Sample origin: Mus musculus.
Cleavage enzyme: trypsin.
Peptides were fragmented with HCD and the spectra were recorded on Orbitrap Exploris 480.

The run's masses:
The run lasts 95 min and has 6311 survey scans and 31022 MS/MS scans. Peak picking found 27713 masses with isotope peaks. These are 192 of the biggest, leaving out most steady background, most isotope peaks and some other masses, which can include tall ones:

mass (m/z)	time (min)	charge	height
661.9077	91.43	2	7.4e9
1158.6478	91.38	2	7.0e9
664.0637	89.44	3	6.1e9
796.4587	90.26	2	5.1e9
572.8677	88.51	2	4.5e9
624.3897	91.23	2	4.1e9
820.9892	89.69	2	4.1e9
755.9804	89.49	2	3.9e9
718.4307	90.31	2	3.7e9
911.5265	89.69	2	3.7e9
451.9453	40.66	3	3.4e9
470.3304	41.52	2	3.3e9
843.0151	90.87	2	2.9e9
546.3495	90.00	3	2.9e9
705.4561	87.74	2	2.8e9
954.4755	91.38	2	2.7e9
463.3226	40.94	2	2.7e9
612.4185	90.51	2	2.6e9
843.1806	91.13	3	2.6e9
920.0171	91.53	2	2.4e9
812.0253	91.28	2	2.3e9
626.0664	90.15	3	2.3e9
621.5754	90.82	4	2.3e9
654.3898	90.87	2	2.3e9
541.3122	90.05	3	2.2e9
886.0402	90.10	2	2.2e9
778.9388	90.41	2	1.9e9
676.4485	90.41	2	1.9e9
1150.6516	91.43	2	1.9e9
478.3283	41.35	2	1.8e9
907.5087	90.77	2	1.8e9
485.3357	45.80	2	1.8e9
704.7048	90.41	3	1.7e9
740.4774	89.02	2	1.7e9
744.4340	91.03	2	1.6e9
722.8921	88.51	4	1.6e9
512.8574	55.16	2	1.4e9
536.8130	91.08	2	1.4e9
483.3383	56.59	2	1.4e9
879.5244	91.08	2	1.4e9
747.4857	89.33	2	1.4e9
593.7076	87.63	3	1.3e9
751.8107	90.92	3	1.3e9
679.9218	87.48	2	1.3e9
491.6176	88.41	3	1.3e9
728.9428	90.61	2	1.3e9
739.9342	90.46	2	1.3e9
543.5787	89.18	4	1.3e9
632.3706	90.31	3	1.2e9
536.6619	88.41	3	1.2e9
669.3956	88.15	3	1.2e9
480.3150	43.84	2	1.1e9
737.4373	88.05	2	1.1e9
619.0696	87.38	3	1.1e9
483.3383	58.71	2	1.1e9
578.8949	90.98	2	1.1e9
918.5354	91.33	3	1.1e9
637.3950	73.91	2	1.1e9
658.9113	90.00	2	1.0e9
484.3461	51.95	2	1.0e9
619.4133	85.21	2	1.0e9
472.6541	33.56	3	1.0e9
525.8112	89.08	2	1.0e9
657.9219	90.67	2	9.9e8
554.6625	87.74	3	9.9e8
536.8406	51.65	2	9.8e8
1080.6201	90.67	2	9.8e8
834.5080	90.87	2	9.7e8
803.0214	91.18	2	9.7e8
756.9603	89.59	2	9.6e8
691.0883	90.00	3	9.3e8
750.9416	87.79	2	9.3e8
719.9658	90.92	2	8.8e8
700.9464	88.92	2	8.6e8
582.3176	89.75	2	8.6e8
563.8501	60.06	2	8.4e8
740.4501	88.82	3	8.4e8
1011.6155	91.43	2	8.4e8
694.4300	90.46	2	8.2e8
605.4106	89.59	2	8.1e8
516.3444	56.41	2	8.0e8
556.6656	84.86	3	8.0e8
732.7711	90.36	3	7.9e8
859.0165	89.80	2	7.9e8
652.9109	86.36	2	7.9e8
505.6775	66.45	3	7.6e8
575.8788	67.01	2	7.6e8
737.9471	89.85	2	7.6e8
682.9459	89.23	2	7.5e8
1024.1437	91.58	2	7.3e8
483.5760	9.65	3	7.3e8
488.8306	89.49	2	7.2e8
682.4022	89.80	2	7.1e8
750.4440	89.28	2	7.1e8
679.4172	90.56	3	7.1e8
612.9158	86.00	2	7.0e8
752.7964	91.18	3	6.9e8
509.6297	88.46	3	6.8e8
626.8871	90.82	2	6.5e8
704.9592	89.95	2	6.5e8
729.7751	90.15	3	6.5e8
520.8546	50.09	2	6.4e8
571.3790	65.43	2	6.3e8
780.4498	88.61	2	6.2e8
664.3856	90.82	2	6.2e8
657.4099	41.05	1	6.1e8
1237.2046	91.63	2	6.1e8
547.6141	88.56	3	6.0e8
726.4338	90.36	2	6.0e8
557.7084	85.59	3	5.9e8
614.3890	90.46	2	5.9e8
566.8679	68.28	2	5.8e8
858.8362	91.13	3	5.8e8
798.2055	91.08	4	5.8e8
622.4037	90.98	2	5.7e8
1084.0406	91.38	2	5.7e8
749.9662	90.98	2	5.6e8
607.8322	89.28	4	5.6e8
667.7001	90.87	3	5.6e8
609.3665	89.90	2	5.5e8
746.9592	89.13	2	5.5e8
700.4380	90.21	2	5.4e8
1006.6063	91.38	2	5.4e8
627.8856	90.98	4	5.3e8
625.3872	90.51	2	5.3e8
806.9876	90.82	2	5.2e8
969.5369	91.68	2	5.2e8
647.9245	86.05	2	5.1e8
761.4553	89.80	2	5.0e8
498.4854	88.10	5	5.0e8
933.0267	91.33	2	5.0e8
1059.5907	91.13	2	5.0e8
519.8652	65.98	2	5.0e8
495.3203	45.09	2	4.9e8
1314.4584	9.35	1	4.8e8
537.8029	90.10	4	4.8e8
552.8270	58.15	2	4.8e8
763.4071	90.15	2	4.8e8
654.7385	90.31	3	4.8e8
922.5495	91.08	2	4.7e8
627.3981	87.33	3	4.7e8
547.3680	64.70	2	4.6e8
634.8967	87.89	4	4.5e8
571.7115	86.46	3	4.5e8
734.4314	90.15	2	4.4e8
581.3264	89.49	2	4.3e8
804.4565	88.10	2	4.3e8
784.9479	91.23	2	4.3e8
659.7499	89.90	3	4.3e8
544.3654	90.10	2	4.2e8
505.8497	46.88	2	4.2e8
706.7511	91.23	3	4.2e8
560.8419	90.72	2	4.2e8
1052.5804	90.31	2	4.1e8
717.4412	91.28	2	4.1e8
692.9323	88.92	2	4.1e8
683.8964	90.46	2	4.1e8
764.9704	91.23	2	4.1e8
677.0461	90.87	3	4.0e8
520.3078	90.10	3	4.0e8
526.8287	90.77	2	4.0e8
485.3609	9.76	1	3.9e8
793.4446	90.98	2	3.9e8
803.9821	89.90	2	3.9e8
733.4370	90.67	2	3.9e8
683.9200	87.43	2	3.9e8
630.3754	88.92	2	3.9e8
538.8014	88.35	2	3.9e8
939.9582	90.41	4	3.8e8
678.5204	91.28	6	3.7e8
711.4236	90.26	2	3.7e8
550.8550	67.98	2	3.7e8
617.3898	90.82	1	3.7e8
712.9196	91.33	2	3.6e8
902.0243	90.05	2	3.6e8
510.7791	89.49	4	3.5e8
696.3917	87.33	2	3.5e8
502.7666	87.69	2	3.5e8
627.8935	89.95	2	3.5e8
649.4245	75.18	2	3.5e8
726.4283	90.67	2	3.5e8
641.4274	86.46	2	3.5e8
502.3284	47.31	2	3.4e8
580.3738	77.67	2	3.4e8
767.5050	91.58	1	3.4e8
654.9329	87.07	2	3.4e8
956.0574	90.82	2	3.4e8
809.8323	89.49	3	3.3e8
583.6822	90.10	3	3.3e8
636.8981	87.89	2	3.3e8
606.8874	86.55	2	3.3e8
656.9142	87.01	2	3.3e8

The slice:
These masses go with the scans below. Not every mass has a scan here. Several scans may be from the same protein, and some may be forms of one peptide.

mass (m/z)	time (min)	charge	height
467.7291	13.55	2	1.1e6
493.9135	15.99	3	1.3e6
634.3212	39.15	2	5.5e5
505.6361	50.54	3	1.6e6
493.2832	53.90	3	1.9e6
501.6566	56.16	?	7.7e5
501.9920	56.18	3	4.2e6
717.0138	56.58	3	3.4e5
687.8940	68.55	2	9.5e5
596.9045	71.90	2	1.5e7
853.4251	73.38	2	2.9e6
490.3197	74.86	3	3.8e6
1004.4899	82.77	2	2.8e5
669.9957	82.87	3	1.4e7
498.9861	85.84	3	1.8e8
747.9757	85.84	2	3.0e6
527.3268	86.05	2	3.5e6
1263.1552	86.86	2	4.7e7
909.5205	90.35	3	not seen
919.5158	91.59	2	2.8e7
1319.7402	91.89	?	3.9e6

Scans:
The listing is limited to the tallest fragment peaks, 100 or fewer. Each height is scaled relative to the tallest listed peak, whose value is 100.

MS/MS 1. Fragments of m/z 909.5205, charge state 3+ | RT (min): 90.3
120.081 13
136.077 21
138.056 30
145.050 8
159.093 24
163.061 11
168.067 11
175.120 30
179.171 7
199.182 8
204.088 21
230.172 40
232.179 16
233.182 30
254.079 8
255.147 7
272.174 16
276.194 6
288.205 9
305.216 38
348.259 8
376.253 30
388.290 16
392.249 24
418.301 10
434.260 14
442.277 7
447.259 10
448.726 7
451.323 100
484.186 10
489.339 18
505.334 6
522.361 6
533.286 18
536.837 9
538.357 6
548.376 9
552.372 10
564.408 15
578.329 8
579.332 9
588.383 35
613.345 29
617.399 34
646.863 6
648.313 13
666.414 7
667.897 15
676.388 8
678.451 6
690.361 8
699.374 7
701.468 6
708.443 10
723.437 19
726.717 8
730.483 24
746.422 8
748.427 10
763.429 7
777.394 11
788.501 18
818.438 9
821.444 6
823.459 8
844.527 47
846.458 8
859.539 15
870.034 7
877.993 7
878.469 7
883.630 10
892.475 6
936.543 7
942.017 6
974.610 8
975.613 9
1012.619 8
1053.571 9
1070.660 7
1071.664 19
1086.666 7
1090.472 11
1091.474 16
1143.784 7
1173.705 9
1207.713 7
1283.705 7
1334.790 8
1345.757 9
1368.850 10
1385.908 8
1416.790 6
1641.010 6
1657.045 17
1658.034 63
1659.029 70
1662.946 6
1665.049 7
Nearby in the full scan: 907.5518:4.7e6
Explained peaks: y1 +K[TMTpro] = 451.323; y2 +H = 588.383; y3 +I = 701.468; y4 +S = 788.501; y5 +A = 859.539; y7 +NL = 1086.666; y8 +S = 1173.705; y15^2+ = 942.017; b1 +[TMTpro]-A = 376.253; b2 +I = 489.339; b3 +Q = 617.399; b4 +I = 730.483; b5 +N = 844.527; b7 +PA = 1012.619; b10 +FAD = 1345.757; b11 +A = 1416.790; a1 = 348.259; imm F = 120.081; cleaved tag = 305.216
Ranked matches:
- [TMTpro]-AIQINPAFADAHSNLASIHK[TMTpro] - 99%

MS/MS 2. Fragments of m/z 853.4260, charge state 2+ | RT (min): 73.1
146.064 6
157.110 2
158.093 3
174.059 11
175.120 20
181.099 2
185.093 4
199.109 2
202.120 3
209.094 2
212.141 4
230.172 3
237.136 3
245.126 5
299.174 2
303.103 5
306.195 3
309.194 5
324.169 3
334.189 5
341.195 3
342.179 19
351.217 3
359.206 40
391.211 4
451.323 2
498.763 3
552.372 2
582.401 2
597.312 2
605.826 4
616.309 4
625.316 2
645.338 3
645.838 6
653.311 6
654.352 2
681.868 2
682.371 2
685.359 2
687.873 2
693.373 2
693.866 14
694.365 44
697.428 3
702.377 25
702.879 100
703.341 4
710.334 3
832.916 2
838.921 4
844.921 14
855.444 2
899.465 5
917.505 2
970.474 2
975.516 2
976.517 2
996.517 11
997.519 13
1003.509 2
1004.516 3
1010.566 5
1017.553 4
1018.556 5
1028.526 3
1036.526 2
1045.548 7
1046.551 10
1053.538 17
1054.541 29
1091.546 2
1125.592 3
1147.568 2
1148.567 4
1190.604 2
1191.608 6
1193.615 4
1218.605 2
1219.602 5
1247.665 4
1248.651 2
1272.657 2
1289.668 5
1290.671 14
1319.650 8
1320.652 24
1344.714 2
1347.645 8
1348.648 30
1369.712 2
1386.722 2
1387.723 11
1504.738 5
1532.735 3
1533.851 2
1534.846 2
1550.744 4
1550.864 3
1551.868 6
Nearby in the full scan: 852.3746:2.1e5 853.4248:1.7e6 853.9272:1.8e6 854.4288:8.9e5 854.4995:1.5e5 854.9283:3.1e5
Explained peaks: y1 +R = 175.120; y3 +PS = 359.206; y6 +GAE = 616.309; y7 +S = 703.341; y9 +PV = 899.465; y10 +P = 996.517; y10^2+ = 498.763; y11 +G = 1053.538; y14^2+ +PPR = 702.377; b1 +[Acetyl]-M = 174.059; b2 +E = 303.103; b5 +PPR = 653.311; b6 +G = 710.334; b9 +PPV = 1003.509; b11 +SG = 1147.568; b12 +A = 1218.605; b13 +E = 1347.645; y1-H2O = 157.110; y1-NH3 = 158.093; y2-NH3 = 245.126; y3-H2O = 341.195; y3-NH3 = 342.179; y13-NH3 = 1289.668; y13-NH3^2+ = 645.338; y14-NH3 = 1386.722; y14-H2O^2+ = 693.373; y14-NH3^2+ = 693.866; a1 = 146.064; a5 = 625.316; a9 = 975.516; a12 = 1190.604; a13 = 1319.650; int PPR = 351.217; a9 iso1 = 976.517; y10 iso1 = 997.519
Ranked matches:
- [Acetyl]-MEPPRGPPVSGAEPSR - 99%

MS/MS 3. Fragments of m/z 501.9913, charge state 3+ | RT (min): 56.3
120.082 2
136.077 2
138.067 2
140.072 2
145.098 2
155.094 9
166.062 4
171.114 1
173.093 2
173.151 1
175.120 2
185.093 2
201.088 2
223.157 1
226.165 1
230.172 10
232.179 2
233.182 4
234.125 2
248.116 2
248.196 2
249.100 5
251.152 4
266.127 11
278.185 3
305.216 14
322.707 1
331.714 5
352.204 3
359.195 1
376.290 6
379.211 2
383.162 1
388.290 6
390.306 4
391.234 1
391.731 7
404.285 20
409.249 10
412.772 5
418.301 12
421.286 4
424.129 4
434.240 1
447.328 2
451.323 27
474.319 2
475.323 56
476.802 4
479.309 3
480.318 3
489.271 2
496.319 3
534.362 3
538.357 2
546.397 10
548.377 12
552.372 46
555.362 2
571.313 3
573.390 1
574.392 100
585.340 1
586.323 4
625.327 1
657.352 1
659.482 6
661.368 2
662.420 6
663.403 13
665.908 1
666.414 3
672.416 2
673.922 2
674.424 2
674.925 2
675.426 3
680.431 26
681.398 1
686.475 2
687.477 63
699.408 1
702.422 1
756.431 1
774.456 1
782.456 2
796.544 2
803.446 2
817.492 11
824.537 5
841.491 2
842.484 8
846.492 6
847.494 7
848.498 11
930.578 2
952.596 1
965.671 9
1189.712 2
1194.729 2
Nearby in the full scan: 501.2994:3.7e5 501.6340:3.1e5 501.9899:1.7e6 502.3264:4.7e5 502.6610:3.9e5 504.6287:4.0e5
Explained peaks: y1 +K[TMTpro] = 451.323; y1^2+ = 226.165; y2 +T = 552.372; y3 +Q = 680.431; y4 +H = 817.492; y4^2+ = 409.249; y5 +I = 930.578; b1 +[TMTpro]-V = 404.285; b2 +A = 475.323; b3 +V = 574.392; b4 +I = 687.477; b5 +H = 824.537; b5^2+ = 412.772; b6 +Q = 952.596; b6^2+ = 476.802; y2-H2O = 534.362; y3-H2O = 662.420; y3-NH3 = 663.403; y3-H2O^2+ = 331.714; a1 = 376.290; a2 = 447.328; a3 = 546.397; a4 = 659.482; a5 = 796.544; prec-NH3^3+ = 496.319; int AV = 171.114; int IH-CO = 223.157; int IH = 251.152; int HQ = 266.127; int IHQ = 379.211; cleaved tag = 305.216
Ranked matches:
- [TMTpro]-VAVIHQTK[TMTpro] - 99%

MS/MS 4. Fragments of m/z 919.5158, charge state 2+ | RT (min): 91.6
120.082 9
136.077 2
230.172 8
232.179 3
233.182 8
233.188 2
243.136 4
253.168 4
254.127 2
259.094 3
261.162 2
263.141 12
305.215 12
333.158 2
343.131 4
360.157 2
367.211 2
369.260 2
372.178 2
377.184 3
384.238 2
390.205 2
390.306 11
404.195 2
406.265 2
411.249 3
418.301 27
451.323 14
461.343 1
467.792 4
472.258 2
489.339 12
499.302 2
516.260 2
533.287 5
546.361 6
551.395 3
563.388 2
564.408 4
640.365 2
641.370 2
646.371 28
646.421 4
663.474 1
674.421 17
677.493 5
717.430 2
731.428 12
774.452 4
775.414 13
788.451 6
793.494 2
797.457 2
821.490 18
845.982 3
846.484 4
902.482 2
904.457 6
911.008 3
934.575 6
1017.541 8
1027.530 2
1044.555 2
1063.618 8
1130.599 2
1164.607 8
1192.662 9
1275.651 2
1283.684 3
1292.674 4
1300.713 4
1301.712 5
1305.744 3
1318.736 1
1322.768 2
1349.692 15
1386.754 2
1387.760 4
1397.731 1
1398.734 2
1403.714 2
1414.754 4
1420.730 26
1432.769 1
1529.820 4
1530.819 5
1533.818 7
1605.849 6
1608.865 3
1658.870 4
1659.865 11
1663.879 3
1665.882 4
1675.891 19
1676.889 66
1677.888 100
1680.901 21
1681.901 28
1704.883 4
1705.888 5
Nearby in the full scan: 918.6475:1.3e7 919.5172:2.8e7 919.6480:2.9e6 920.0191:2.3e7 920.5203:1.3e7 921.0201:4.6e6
Explained peaks: y2 +PF = 263.141; y3 +N = 377.184; y4 +R = 533.287; y5 +L = 646.371; y6 +E = 775.414; y7 +E = 904.457; y8 +L = 1017.541; y9 +F = 1164.607; y10 +Q = 1292.674; y11 +G = 1349.692; y12 +A = 1420.730; b1 +[TMTpro]-L = 418.301; b2 +A = 489.339; b3 +G = 546.361; b4 +Q = 674.421; b5 +F = 821.490; b6 +L = 934.575; b7 +E = 1063.618; b8 +E = 1192.662; b9 +L = 1305.744; b10^2+ +R = 731.428; b11^2+ +N = 788.451; y3-NH3 = 360.157; y4-NH3 = 516.260; y10-NH3 = 1275.651; y12-NH3 = 1403.714; a1 = 390.306; a2 = 461.343; a4 = 646.421; a5 = 793.494; prec-NH3^2+ = 911.008; int GQF = 333.158; int LEE = 372.178; int LRN = 384.238; int FLE = 390.205; int AGQF = 404.195; imm F = 120.082; cleaved tag = 305.215
Ranked matches:
- [TMTpro]-LAGQFLEELRNPF - 99%

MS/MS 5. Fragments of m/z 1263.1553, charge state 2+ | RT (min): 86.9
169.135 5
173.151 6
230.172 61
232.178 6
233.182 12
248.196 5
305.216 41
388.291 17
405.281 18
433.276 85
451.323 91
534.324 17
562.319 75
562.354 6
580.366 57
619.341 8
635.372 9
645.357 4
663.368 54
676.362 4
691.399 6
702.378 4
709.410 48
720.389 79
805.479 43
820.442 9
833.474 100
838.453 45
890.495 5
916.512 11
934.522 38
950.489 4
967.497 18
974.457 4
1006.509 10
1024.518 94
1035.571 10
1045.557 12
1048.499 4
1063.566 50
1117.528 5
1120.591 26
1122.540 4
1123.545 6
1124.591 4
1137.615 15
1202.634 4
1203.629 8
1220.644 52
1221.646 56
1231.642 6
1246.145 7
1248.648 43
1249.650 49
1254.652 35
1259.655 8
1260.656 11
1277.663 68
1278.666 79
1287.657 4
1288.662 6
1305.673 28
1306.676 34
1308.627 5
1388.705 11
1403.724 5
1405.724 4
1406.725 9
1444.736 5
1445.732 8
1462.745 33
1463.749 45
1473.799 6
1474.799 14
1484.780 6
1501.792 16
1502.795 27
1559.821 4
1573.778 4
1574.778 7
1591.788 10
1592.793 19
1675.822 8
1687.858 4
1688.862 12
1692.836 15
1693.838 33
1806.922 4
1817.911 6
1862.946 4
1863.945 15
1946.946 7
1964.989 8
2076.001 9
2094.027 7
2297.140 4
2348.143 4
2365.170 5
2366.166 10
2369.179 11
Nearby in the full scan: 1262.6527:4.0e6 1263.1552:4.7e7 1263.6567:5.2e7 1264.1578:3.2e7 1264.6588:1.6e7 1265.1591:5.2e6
Explained peaks: y1 +K[TMTpro] = 451.323; y2 +E = 580.366; y3 +E = 709.410; y4 +E = 838.453; y5 +E = 967.497; y6 +G = 1024.518; y8 +PV = 1220.644; y9 +G = 1277.663; y10 +Q = 1405.724; y11 +G = 1462.745; y12 +E = 1591.788; y13 +T = 1692.836; y15 +GI = 1862.946; b1 +[TMTpro]-Q = 433.276; b2 +E = 562.319; b3 +T = 663.368; b4 +G = 720.389; b5 +I = 833.474; b6 +T = 934.522; b7 +E = 1063.566; b8 +G = 1120.591; b9 +Q = 1248.648; b10 +G = 1305.673; b12 +PV = 1501.792; b14 +GE = 1687.858; y2-H2O = 562.354; y3-H2O = 691.399; y4-H2O = 820.442; y6-H2O = 1006.509; y8-H2O = 1202.634; y9-H2O = 1259.655; y10-NH3 = 1388.705; y11-H2O = 1444.736; y12-H2O = 1573.778; y13-NH3 = 1675.822; y17-NH3 = 2076.001; b3-H2O = 645.357; b4-H2O = 702.378; b6-H2O = 916.512; b7-H2O = 1045.557; b10-H2O = 1287.657; a1 = 405.281; a2 = 534.324; a3 = 635.372; a5 = 805.479; a7 = 1035.571; a12 = 1473.799; prec-NH3^2+ = 1254.652; cleaved tag = 305.216; y8 iso1 = 1221.646; b9 iso1 = 1249.650; y9-H2O iso1 = 1260.656; y9 iso1 = 1278.666; b10-H2O iso1 = 1288.662; b10 iso1 = 1306.676; y11 iso1 = 1463.749; b12 iso1 = 1502.795; y12-H2O iso1 = 1574.778; y12 iso1 = 1592.793
Ranked matches:
- [TMTpro]-QETGITEGQGPVGEEEEK[TMTpro] - 99%

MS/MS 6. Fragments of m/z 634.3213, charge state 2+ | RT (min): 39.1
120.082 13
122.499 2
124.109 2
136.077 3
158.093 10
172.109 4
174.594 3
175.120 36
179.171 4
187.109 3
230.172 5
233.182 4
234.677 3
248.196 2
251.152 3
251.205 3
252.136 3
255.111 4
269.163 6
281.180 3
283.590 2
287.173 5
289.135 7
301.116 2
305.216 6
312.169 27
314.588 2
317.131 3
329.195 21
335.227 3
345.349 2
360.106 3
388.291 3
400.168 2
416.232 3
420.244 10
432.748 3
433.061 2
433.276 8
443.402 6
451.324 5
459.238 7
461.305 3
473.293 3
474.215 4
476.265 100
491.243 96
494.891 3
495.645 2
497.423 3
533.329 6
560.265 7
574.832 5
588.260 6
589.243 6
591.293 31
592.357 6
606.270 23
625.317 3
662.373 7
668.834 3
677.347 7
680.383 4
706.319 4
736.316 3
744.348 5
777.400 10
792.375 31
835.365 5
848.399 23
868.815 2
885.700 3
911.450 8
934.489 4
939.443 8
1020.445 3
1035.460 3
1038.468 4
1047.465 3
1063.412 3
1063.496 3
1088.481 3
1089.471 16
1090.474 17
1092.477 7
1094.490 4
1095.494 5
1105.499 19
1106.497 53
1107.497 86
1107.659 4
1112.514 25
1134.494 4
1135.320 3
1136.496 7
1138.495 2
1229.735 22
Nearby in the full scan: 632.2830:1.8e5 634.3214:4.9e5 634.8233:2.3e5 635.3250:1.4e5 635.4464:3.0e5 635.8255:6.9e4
Explained peaks: y1 +R = 175.120; y3 +PG = 329.195; y4 +F = 476.265; y5 +D = 591.293; y6 +D = 706.319; y7 +E = 835.365; b1 +[TMTpro]-Q = 433.276; b3 +ED = 677.347; b4 +D = 792.375; b5 +F = 939.443; y1-NH3 = 158.093; y3-NH3 = 312.169; y4-NH3 = 459.238; a5 = 911.450; prec-H2O^2+ = 625.317; int EDD = 360.106; imm F = 120.082; cleaved tag = 305.216
Ranked matches:
- [TMTpro]-QEDDFPGR - 99%

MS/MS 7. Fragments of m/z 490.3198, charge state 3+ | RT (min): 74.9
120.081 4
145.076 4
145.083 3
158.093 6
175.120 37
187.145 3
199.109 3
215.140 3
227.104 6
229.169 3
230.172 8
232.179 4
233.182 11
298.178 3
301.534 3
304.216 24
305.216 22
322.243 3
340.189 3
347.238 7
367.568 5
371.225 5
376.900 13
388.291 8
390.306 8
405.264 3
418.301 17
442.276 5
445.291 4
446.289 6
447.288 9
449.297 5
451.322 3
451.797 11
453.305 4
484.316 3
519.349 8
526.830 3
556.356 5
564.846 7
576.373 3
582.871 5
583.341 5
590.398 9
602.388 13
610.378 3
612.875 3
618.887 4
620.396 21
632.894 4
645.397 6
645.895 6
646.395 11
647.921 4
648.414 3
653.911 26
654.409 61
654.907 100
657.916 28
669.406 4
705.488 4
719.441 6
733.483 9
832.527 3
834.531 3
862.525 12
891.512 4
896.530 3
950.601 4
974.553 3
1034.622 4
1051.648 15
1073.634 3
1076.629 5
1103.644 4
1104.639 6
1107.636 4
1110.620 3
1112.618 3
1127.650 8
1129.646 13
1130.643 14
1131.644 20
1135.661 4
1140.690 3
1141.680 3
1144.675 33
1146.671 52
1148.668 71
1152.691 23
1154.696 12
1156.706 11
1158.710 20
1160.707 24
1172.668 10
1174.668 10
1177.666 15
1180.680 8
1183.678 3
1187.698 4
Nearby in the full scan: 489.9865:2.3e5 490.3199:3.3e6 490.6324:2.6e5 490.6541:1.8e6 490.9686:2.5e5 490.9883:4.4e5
Explained peaks: y1 +R = 175.120; y2^2+ +K[TMTpro] = 304.216; y5 +TLE = 950.601; y6 +T = 1051.648; b1 +[TMTpro]-I = 418.301; b2 +T = 519.349; b3 +T = 620.396; b4 +L = 733.483; b5 +E = 862.525; b6^2+ +K[TMTpro] = 647.921; y1-NH3 = 158.093; y2-NH3 = 590.398; y3-NH3 = 719.441; y4-NH3 = 832.527; y6-NH3 = 1034.622; b3-H2O = 602.388; a1 = 390.306; a4 = 705.488; a5 = 834.531; prec-H2O^3+ = 484.316; cleaved tag = 305.216
Ranked matches:
- [TMTpro]-ITTLEK[TMTpro]R - 90%
- [TMTpro]-LTTIEK[TMTpro]R - 10%

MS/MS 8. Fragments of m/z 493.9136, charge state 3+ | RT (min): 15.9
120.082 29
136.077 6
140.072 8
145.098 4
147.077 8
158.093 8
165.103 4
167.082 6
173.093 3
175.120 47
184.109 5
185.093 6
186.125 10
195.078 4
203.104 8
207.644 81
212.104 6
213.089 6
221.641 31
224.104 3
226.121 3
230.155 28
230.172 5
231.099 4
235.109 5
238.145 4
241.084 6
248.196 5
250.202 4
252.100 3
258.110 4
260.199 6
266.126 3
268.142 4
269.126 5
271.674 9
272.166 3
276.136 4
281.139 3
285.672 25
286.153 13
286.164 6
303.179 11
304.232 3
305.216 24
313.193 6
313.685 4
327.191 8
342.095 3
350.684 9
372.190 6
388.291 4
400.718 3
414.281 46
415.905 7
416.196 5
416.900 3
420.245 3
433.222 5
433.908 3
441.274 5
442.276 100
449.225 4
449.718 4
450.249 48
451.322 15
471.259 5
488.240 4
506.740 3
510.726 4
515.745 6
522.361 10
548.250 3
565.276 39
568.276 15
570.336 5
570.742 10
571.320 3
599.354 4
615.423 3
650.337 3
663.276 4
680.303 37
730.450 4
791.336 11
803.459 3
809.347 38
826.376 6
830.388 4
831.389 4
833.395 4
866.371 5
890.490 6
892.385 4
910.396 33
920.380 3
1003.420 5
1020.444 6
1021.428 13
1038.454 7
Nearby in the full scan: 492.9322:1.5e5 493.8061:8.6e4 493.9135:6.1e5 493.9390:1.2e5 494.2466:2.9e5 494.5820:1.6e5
Explained peaks: y1 +R = 175.120; y2 +Q = 303.179; y3 +F = 450.249; y4 +D = 565.276; y5 +D = 680.303; y6 +E = 809.347; y7 +T = 910.396; y8 +Q = 1038.454; b1 +[TMTpro]-H = 442.276; b1^2+ = 221.641; b2 +Q = 570.336; b2^2+ = 285.672; b4^2+ +TE = 400.718; b6^2+ +DD = 515.745; y1-NH3 = 158.093; y2-NH3 = 286.153; y3-NH3 = 433.222; y4-NH3 = 548.250; y5-NH3 = 663.276; y6-H2O = 791.336; y7-H2O = 892.385; y8-H2O = 1020.444; y8-NH3 = 1021.428; y8-H2O^2+ = 510.726; b3-H2O^2+ = 327.191; b5-H2O^2+ = 449.225; b5-NH3^2+ = 449.718; b6-H2O^2+ = 506.740; a1 = 414.281; prec-NH3^3+ = 488.240; int TE-CO = 203.104; int TE-H2O = 213.089; int TE = 231.099; int FQ = 276.136; imm F = 120.082; cleaved tag = 305.216
Ranked matches:
- [TMTpro]-HQTEDDFQR - 99%

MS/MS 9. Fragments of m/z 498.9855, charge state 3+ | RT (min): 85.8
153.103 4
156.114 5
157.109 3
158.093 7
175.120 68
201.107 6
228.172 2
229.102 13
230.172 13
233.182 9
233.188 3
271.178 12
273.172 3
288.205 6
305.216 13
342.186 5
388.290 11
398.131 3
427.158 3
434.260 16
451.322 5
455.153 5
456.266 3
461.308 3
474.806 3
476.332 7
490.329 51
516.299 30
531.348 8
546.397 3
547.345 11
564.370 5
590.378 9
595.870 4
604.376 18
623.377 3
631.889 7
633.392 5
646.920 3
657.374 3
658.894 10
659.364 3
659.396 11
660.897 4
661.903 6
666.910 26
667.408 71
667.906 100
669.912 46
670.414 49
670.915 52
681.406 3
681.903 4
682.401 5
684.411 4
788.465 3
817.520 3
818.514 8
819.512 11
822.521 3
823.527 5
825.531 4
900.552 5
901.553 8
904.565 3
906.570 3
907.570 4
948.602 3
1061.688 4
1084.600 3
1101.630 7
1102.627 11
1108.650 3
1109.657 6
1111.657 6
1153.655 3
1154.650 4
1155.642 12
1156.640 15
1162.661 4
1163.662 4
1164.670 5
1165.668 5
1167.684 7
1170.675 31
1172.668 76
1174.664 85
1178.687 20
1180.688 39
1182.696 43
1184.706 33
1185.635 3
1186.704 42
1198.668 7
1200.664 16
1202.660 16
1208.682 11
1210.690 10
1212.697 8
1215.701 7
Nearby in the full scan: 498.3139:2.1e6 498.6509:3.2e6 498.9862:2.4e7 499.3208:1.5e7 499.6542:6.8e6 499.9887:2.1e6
Explained peaks: y1 +R = 175.120; y2 +L = 288.205; y4 +PM = 516.299; y5 +K[TMTpro] = 948.602; y5^2+ = 474.806; y6 +L = 1061.688; y6^2+ = 531.348; b1 +[TMTpro]-E = 434.260; b2 +L = 547.345; b3^2+ +K[TMTpro] = 490.329; b5^2+ +PM = 604.376; y1-H2O = 157.109; y1-NH3 = 158.093; y2-NH3 = 271.178; cleaved tag = 305.216
Ranked matches:
- [TMTpro]-ELK[TMTpro]PMLR - 90%

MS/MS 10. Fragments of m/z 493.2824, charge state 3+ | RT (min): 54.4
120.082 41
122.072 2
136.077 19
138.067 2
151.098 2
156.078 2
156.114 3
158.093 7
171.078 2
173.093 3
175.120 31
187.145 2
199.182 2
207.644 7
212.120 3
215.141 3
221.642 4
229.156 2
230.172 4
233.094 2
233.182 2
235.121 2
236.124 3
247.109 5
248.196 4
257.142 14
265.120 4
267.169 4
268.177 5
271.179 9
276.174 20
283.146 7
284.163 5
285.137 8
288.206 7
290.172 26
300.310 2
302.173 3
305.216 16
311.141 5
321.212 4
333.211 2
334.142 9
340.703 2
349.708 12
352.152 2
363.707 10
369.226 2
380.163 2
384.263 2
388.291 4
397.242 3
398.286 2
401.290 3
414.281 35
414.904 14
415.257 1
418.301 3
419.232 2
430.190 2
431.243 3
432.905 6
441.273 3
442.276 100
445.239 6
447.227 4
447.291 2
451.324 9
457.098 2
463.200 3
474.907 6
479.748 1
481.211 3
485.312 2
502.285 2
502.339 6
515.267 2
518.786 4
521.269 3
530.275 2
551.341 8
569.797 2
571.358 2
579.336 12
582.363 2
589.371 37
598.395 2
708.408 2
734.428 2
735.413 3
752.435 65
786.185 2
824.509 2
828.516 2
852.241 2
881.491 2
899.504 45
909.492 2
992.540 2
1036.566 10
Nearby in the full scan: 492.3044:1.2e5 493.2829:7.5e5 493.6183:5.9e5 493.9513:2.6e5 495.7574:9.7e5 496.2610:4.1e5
Explained peaks: y1 +R = 175.120; y2 +L = 288.206; y3 +I = 401.290; y4 +T = 502.339; y5 +S = 589.371; y6 +Y = 752.435; y7 +F = 899.504; y8 +H = 1036.566; y8^2+ = 518.786; b1 +[TMTpro]-H = 442.276; b1^2+ = 221.642; b2 +H = 579.336; b2^2+ = 290.172; b3^2+ +F = 363.707; b4^2+ +Y = 445.239; y1-NH3 = 158.093; y2-NH3 = 271.179; y3-NH3 = 384.263; y4-NH3 = 485.312; y5-H2O = 571.358; y6-H2O = 734.428; y6-NH3 = 735.413; y7-H2O = 881.491; b5-H2O^2+ = 479.748; b6-H2O^2+ = 530.275; a1 = 414.281; a2 = 551.341; int TI-CO = 187.145; int TI = 215.141; int HF-CO = 257.142; int FY-CO = 283.146; int STI-H2O = 284.163; int HF = 285.137; int STI = 302.173; int FY = 311.141; int YST-H2O = 334.142; int YST = 352.152; int STIL = 415.257; imm F = 120.082; imm Y = 136.077; cleaved tag = 305.216
Ranked matches:
- [TMTpro]-HHFYSTILR - 99%

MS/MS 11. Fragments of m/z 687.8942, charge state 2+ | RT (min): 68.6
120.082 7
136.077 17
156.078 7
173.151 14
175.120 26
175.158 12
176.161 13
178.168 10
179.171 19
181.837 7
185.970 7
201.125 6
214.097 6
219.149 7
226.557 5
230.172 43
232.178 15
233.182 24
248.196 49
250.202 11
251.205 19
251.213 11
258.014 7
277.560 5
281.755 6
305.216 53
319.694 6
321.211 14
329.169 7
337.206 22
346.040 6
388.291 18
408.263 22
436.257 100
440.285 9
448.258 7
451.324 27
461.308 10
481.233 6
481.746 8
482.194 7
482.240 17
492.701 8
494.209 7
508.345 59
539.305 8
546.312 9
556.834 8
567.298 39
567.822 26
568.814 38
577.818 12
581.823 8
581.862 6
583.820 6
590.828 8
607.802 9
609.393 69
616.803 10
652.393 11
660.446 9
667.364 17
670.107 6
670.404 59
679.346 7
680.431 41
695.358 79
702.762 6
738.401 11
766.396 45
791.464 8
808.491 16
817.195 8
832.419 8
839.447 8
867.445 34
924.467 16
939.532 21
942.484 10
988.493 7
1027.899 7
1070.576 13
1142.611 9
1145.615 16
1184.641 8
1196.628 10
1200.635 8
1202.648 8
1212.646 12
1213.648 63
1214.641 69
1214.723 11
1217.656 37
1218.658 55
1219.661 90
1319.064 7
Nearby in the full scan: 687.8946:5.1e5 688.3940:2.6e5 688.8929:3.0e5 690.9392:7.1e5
Explained peaks: y1 +K[TMTpro] = 451.324; y2 +G = 508.345; y3 +T = 609.393; y4 +A = 680.431; y5 +Q = 808.491; y6 +M = 939.532; b1 +[TMTpro]-M = 436.257; b2 +M = 567.298; b3 +Q = 695.358; b4 +A = 766.396; b5 +T = 867.445; b6 +G = 924.467; y5-NH3 = 791.464; a1 = 408.263; a2 = 539.305; a3 = 667.364; a4 = 738.401; a5 = 839.447; cleaved tag = 305.216
Ranked matches:
- [TMTpro]-MMQATGK[TMTpro] - 99%

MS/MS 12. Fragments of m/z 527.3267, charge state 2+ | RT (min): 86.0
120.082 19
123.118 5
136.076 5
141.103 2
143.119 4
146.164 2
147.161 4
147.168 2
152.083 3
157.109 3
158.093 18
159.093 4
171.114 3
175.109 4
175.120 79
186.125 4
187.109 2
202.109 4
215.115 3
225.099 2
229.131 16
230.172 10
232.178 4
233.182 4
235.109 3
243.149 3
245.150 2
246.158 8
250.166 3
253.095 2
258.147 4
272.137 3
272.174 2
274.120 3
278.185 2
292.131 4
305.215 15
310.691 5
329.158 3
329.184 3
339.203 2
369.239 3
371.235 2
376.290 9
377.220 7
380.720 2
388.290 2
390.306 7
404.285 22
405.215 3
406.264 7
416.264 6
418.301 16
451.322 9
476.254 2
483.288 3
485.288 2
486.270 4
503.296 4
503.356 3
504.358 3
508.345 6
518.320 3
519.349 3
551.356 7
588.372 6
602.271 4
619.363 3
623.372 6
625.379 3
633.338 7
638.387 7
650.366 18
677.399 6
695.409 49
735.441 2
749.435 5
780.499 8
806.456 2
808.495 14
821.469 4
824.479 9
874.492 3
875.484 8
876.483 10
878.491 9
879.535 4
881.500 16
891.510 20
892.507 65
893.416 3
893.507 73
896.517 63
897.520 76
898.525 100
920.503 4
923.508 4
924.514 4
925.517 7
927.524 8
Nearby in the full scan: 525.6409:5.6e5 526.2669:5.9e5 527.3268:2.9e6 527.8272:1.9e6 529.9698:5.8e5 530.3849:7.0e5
Explained peaks: y1 +R = 175.120; y2 +A = 246.158; y4 +GI = 416.264; y5 +S = 503.296; y6 +F = 650.366; b1 +[TMTpro]-V = 404.285; b2 +F = 551.356; b3 +S = 638.387; b4 +G = 695.409; b5 +I = 808.495; b6 +A = 879.535; y1-H2O = 157.109; y1-NH3 = 158.093; y2-NH3 = 229.131; y5-H2O = 485.288; y5-NH3 = 486.270; y5-H2O^2+ = 243.149; y6-NH3 = 633.338; b4-H2O = 677.399; a1 = 376.290; a5 = 780.499; prec-H2O^2+ = 518.320; int SGI = 258.147; int FSG-H2O = 274.120; int FSG = 292.131; int SGIA = 329.184; int FSGI = 405.215; imm F = 120.082; cleaved tag = 305.215
Ranked matches:
- [TMTpro]-VFSGIAR - 95%

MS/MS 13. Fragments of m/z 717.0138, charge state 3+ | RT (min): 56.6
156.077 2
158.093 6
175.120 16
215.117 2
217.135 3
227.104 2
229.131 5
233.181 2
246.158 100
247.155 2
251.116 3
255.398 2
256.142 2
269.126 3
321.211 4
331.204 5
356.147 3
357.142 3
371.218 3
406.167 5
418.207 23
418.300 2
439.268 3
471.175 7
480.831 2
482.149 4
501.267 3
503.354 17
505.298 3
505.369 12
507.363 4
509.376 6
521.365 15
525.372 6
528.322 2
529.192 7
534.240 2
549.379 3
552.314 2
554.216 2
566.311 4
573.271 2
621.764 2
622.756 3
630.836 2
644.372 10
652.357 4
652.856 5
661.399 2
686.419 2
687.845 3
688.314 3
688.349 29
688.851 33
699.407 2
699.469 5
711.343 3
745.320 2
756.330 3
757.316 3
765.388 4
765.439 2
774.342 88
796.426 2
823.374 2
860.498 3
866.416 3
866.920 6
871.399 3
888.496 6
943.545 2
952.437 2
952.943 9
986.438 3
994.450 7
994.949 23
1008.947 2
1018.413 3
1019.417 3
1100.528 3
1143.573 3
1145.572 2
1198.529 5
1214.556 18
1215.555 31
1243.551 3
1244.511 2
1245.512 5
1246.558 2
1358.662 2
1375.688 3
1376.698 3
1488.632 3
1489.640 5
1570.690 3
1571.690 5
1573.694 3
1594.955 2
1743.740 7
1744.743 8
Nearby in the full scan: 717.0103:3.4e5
Explained peaks: y1 +R = 175.120; y2 +A = 246.158; y4 +GD = 418.207; y8 = 774.342; y10 +ED = 1018.413; y12 +PE = 1244.511; y12^2+ = 622.756; y14 +PF = 1488.632; b2 +[TMTpro]-AE = 505.298; b3 +R = 661.399; b3^2+ = 331.204; b7^2+ = 566.311; b8^2+ +E = 630.836; b9 +D = 1375.688; b9^2+ = 688.349; b11^2+ +PG = 765.388; b13^2+ +SD = 866.416; b15^2+ +GD = 952.437; y1-NH3 = 158.093; y2-NH3 = 229.131; y8-H2O = 756.330; y8-NH3 = 757.316; b3-NH3 = 644.372; b4-NH3^2+ = 371.218; b5-NH3 = 888.496; b9-NH3 = 1358.662; prec-NH3^3+ = 711.343; int PE = 227.104; int PEE = 356.147; int DPGS = 357.142; int PEED = 471.175; int PGSDGD = 529.192; b9^2+ iso1 = 688.851; b13^2+ iso1 = 866.920; y10 iso1 = 1019.417; b9 iso1 = 1376.698; y14 iso1 = 1489.640
Ranked matches:
- [TMTpro]-AERPFPEEDPGSDGDAR - 99%

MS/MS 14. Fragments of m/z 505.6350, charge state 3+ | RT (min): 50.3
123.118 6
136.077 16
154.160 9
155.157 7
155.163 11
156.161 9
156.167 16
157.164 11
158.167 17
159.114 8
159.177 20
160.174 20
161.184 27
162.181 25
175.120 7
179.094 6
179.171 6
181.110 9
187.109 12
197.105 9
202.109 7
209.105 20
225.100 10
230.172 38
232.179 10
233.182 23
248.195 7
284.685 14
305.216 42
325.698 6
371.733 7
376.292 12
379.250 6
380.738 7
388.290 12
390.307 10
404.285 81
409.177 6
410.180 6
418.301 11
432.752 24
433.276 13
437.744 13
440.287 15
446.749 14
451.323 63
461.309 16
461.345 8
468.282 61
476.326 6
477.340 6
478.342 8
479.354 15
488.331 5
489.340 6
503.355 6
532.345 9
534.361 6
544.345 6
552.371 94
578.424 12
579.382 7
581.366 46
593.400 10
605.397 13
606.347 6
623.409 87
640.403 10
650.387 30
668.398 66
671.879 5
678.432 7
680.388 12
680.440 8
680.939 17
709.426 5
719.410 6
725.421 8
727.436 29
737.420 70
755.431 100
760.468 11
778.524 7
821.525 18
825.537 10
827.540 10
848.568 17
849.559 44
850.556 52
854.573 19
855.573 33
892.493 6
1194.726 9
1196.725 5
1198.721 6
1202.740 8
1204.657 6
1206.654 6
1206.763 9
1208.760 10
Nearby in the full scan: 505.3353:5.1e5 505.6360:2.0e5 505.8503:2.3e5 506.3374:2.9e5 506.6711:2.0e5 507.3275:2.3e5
Explained peaks: y1 +K[TMTpro] = 451.323; y2 +T = 552.371; y3 +A = 623.409; y4 +H = 760.468; y4^2+ = 380.738; b1 +[TMTpro]-Y = 468.282; b2 +L = 581.366; b3 +S = 668.398; b4 +S = 755.431; b5 +H = 892.493; b5^2+ = 446.749; y2-H2O = 534.361; y3-H2O = 605.397; y4-H2O^2+ = 371.733; b3-H2O = 650.387; b4-H2O = 737.420; b5-H2O^2+ = 437.744; a1 = 440.287; a3 = 640.403; a4 = 727.436; int HA-CO = 181.110; int SH-CO = 197.105; int HA = 209.105; int SH = 225.100; imm Y = 136.077; cleaved tag = 305.216
Ranked matches:
- [TMTpro]-YLSSHATK[TMTpro] - 99%

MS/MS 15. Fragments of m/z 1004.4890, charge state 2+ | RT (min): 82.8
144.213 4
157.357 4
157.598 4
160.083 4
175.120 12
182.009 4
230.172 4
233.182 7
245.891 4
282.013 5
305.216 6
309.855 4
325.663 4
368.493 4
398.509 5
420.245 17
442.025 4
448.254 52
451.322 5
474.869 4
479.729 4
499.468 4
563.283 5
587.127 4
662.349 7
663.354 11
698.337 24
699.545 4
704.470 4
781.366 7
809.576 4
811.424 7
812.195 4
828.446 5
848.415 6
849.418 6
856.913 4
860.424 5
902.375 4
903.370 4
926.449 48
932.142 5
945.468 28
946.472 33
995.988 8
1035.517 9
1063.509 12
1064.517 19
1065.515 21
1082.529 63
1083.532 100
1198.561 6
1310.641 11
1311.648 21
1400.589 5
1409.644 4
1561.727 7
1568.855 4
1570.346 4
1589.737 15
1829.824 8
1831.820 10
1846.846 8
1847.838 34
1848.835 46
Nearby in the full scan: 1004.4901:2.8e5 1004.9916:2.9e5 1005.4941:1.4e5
Explained peaks: y1 +R = 175.120; y4 +SVS = 448.254; y5 +D = 563.283; y6 +V = 662.349; y8 +GE = 848.415; y9 +P = 945.468; y10 +H = 1082.529; y12 +LD = 1310.641; b1 +[TMTpro]-D = 420.245; b3 +YD = 698.337; b4 +L = 811.424; b5 +D = 926.449; b6 +H = 1063.509; y10-H2O = 1064.517; a6 = 1035.517; cleaved tag = 305.216; y8 iso1 = 849.418; y9 iso1 = 946.472; y10-H2O iso1 = 1065.515
Ranked matches:
- [TMTpro]-DYDLDHPGEVDSVSR - 99%

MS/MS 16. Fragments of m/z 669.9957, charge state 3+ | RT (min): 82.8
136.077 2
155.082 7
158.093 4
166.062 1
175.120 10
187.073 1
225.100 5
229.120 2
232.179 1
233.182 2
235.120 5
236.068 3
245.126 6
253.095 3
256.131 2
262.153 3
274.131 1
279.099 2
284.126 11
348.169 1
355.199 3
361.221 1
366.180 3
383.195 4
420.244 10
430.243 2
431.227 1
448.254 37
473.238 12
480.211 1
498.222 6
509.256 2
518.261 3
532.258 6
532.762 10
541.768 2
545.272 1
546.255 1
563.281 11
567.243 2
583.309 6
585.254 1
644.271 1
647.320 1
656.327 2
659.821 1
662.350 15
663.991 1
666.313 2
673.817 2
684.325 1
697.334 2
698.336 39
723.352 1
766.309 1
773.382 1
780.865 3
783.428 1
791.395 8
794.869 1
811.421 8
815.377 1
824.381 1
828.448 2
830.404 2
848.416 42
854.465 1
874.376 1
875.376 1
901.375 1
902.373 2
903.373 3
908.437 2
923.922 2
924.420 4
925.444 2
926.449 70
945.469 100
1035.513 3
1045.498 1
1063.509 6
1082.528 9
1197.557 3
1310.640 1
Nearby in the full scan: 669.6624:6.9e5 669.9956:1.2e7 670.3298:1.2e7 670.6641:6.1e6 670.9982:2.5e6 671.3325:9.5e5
The same neutral mass as scan 15, at another charge and at about the same time. Shared peaks include that scan's y1, y4, y5, y6, y8, y9, y10 and y12.
Explained peaks: y1 +R = 175.120; y2 +S = 262.153; y3 +V = 361.221; y4 +S = 448.254; y5 +D = 563.281; y6 +V = 662.350; y7 +E = 791.395; y8 +G = 848.416; y9 +P = 945.469; y9^2+ = 473.238; y10 +H = 1082.528; y10^2+ = 541.768; y11 +D = 1197.557; y12 +L = 1310.640; y14^2+ +YD = 794.869; b1 +[TMTpro]-D = 420.244; b2 +Y = 583.309; b3 +D = 698.336; b4 +L = 811.421; b5 +D = 926.449; b6 +H = 1063.509; b6^2+ = 532.258; b9^2+ +PGE = 673.817; b10^2+ +V = 723.352; b11^2+ +D = 780.865; b12^2+ +S = 824.381; y1-NH3 = 158.093; y2-NH3 = 245.126; y4-H2O = 430.243; y4-NH3 = 431.227; y5-H2O = 545.272; y5-NH3 = 546.255; y7-H2O = 773.382; y8-H2O = 830.404; y10-H2O^2+ = 532.762; b5-H2O = 908.437; b6-H2O = 1045.498; b12-H2O^2+ = 815.377; a4 = 783.428; a6 = 1035.513; prec-H2O^3+ = 663.991; int PG = 155.082; int GE = 187.073; int DH-CO = 225.100; int DL = 229.120; int HP = 235.120; int DH = 253.095; int YD = 279.099; int PGE = 284.126; int LDH = 366.180; int PGEV = 383.195; int PGEVD = 498.222; int PGEVDS = 585.254; imm Y = 136.077
Ranked matches:
- [TMTpro]-DYDLDHPGEVDSVSR - 99%

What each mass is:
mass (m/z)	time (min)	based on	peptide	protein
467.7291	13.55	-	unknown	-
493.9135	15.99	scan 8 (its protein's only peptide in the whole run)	[TMTpro]-HQTEDDFQR	Med1 (rests on one peptide)
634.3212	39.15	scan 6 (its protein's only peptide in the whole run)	[TMTpro]-QEDDFPGR	Myt1l (rests on one peptide)
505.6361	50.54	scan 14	[TMTpro]-YLSSHATK[TMTpro]	Fn3krp
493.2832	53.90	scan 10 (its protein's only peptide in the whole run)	[TMTpro]-HHFYSTILR	Dpp10 (rests on one peptide)
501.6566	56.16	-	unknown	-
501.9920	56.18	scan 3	[TMTpro]-VAVIHQTK[TMTpro]	Efl1
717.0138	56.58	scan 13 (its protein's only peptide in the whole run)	[TMTpro]-AERPFPEEDPGSDGDAR	Cntrob (rests on one peptide)
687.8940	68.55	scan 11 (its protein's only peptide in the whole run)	[TMTpro]-MMQATGK[TMTpro]	Ica1 (rests on one peptide)
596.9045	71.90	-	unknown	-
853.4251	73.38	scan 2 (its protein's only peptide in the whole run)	[Acetyl]-MEPPRGPPVSGAEPSR	Araf (rests on one peptide)
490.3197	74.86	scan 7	[TMTpro]-ITTLEK[TMTpro]R	Ppfia3 (or a close relative)
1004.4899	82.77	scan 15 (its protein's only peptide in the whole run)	[TMTpro]-DYDLDHPGEVDSVSR	Sugp2 (rests on one peptide)
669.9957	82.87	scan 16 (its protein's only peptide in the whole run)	[TMTpro]-DYDLDHPGEVDSVSR	Sugp2 (rests on one peptide)
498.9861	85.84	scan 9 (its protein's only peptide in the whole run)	[TMTpro]-ELK[TMTpro]PMLR	Slc44a1 (rests on one peptide)
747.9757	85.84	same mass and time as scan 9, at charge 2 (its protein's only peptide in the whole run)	[TMTpro]-ELK[TMTpro]PMLR	Slc44a1 (rests on one peptide)
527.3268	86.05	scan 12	[TMTpro]-VFSGIAR	Efl1
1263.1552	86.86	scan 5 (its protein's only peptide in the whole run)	[TMTpro]-QETGITEGQGPVGEEEEK[TMTpro]	Denr (rests on one peptide)
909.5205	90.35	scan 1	[TMTpro]-AIQINPAFADAHSNLASIHK[TMTpro]	Ogt
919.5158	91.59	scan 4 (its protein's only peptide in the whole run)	[TMTpro]-LAGQFLEELRNPF	Mog (rests on one peptide)
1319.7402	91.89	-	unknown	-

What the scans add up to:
- Scans 3 and 12: 2 peptides of Elongation factor-like GTPase 1 (Efl1, Q8C0D5). These scans cover residues 511-517 and 715-722 of its 1127 residues.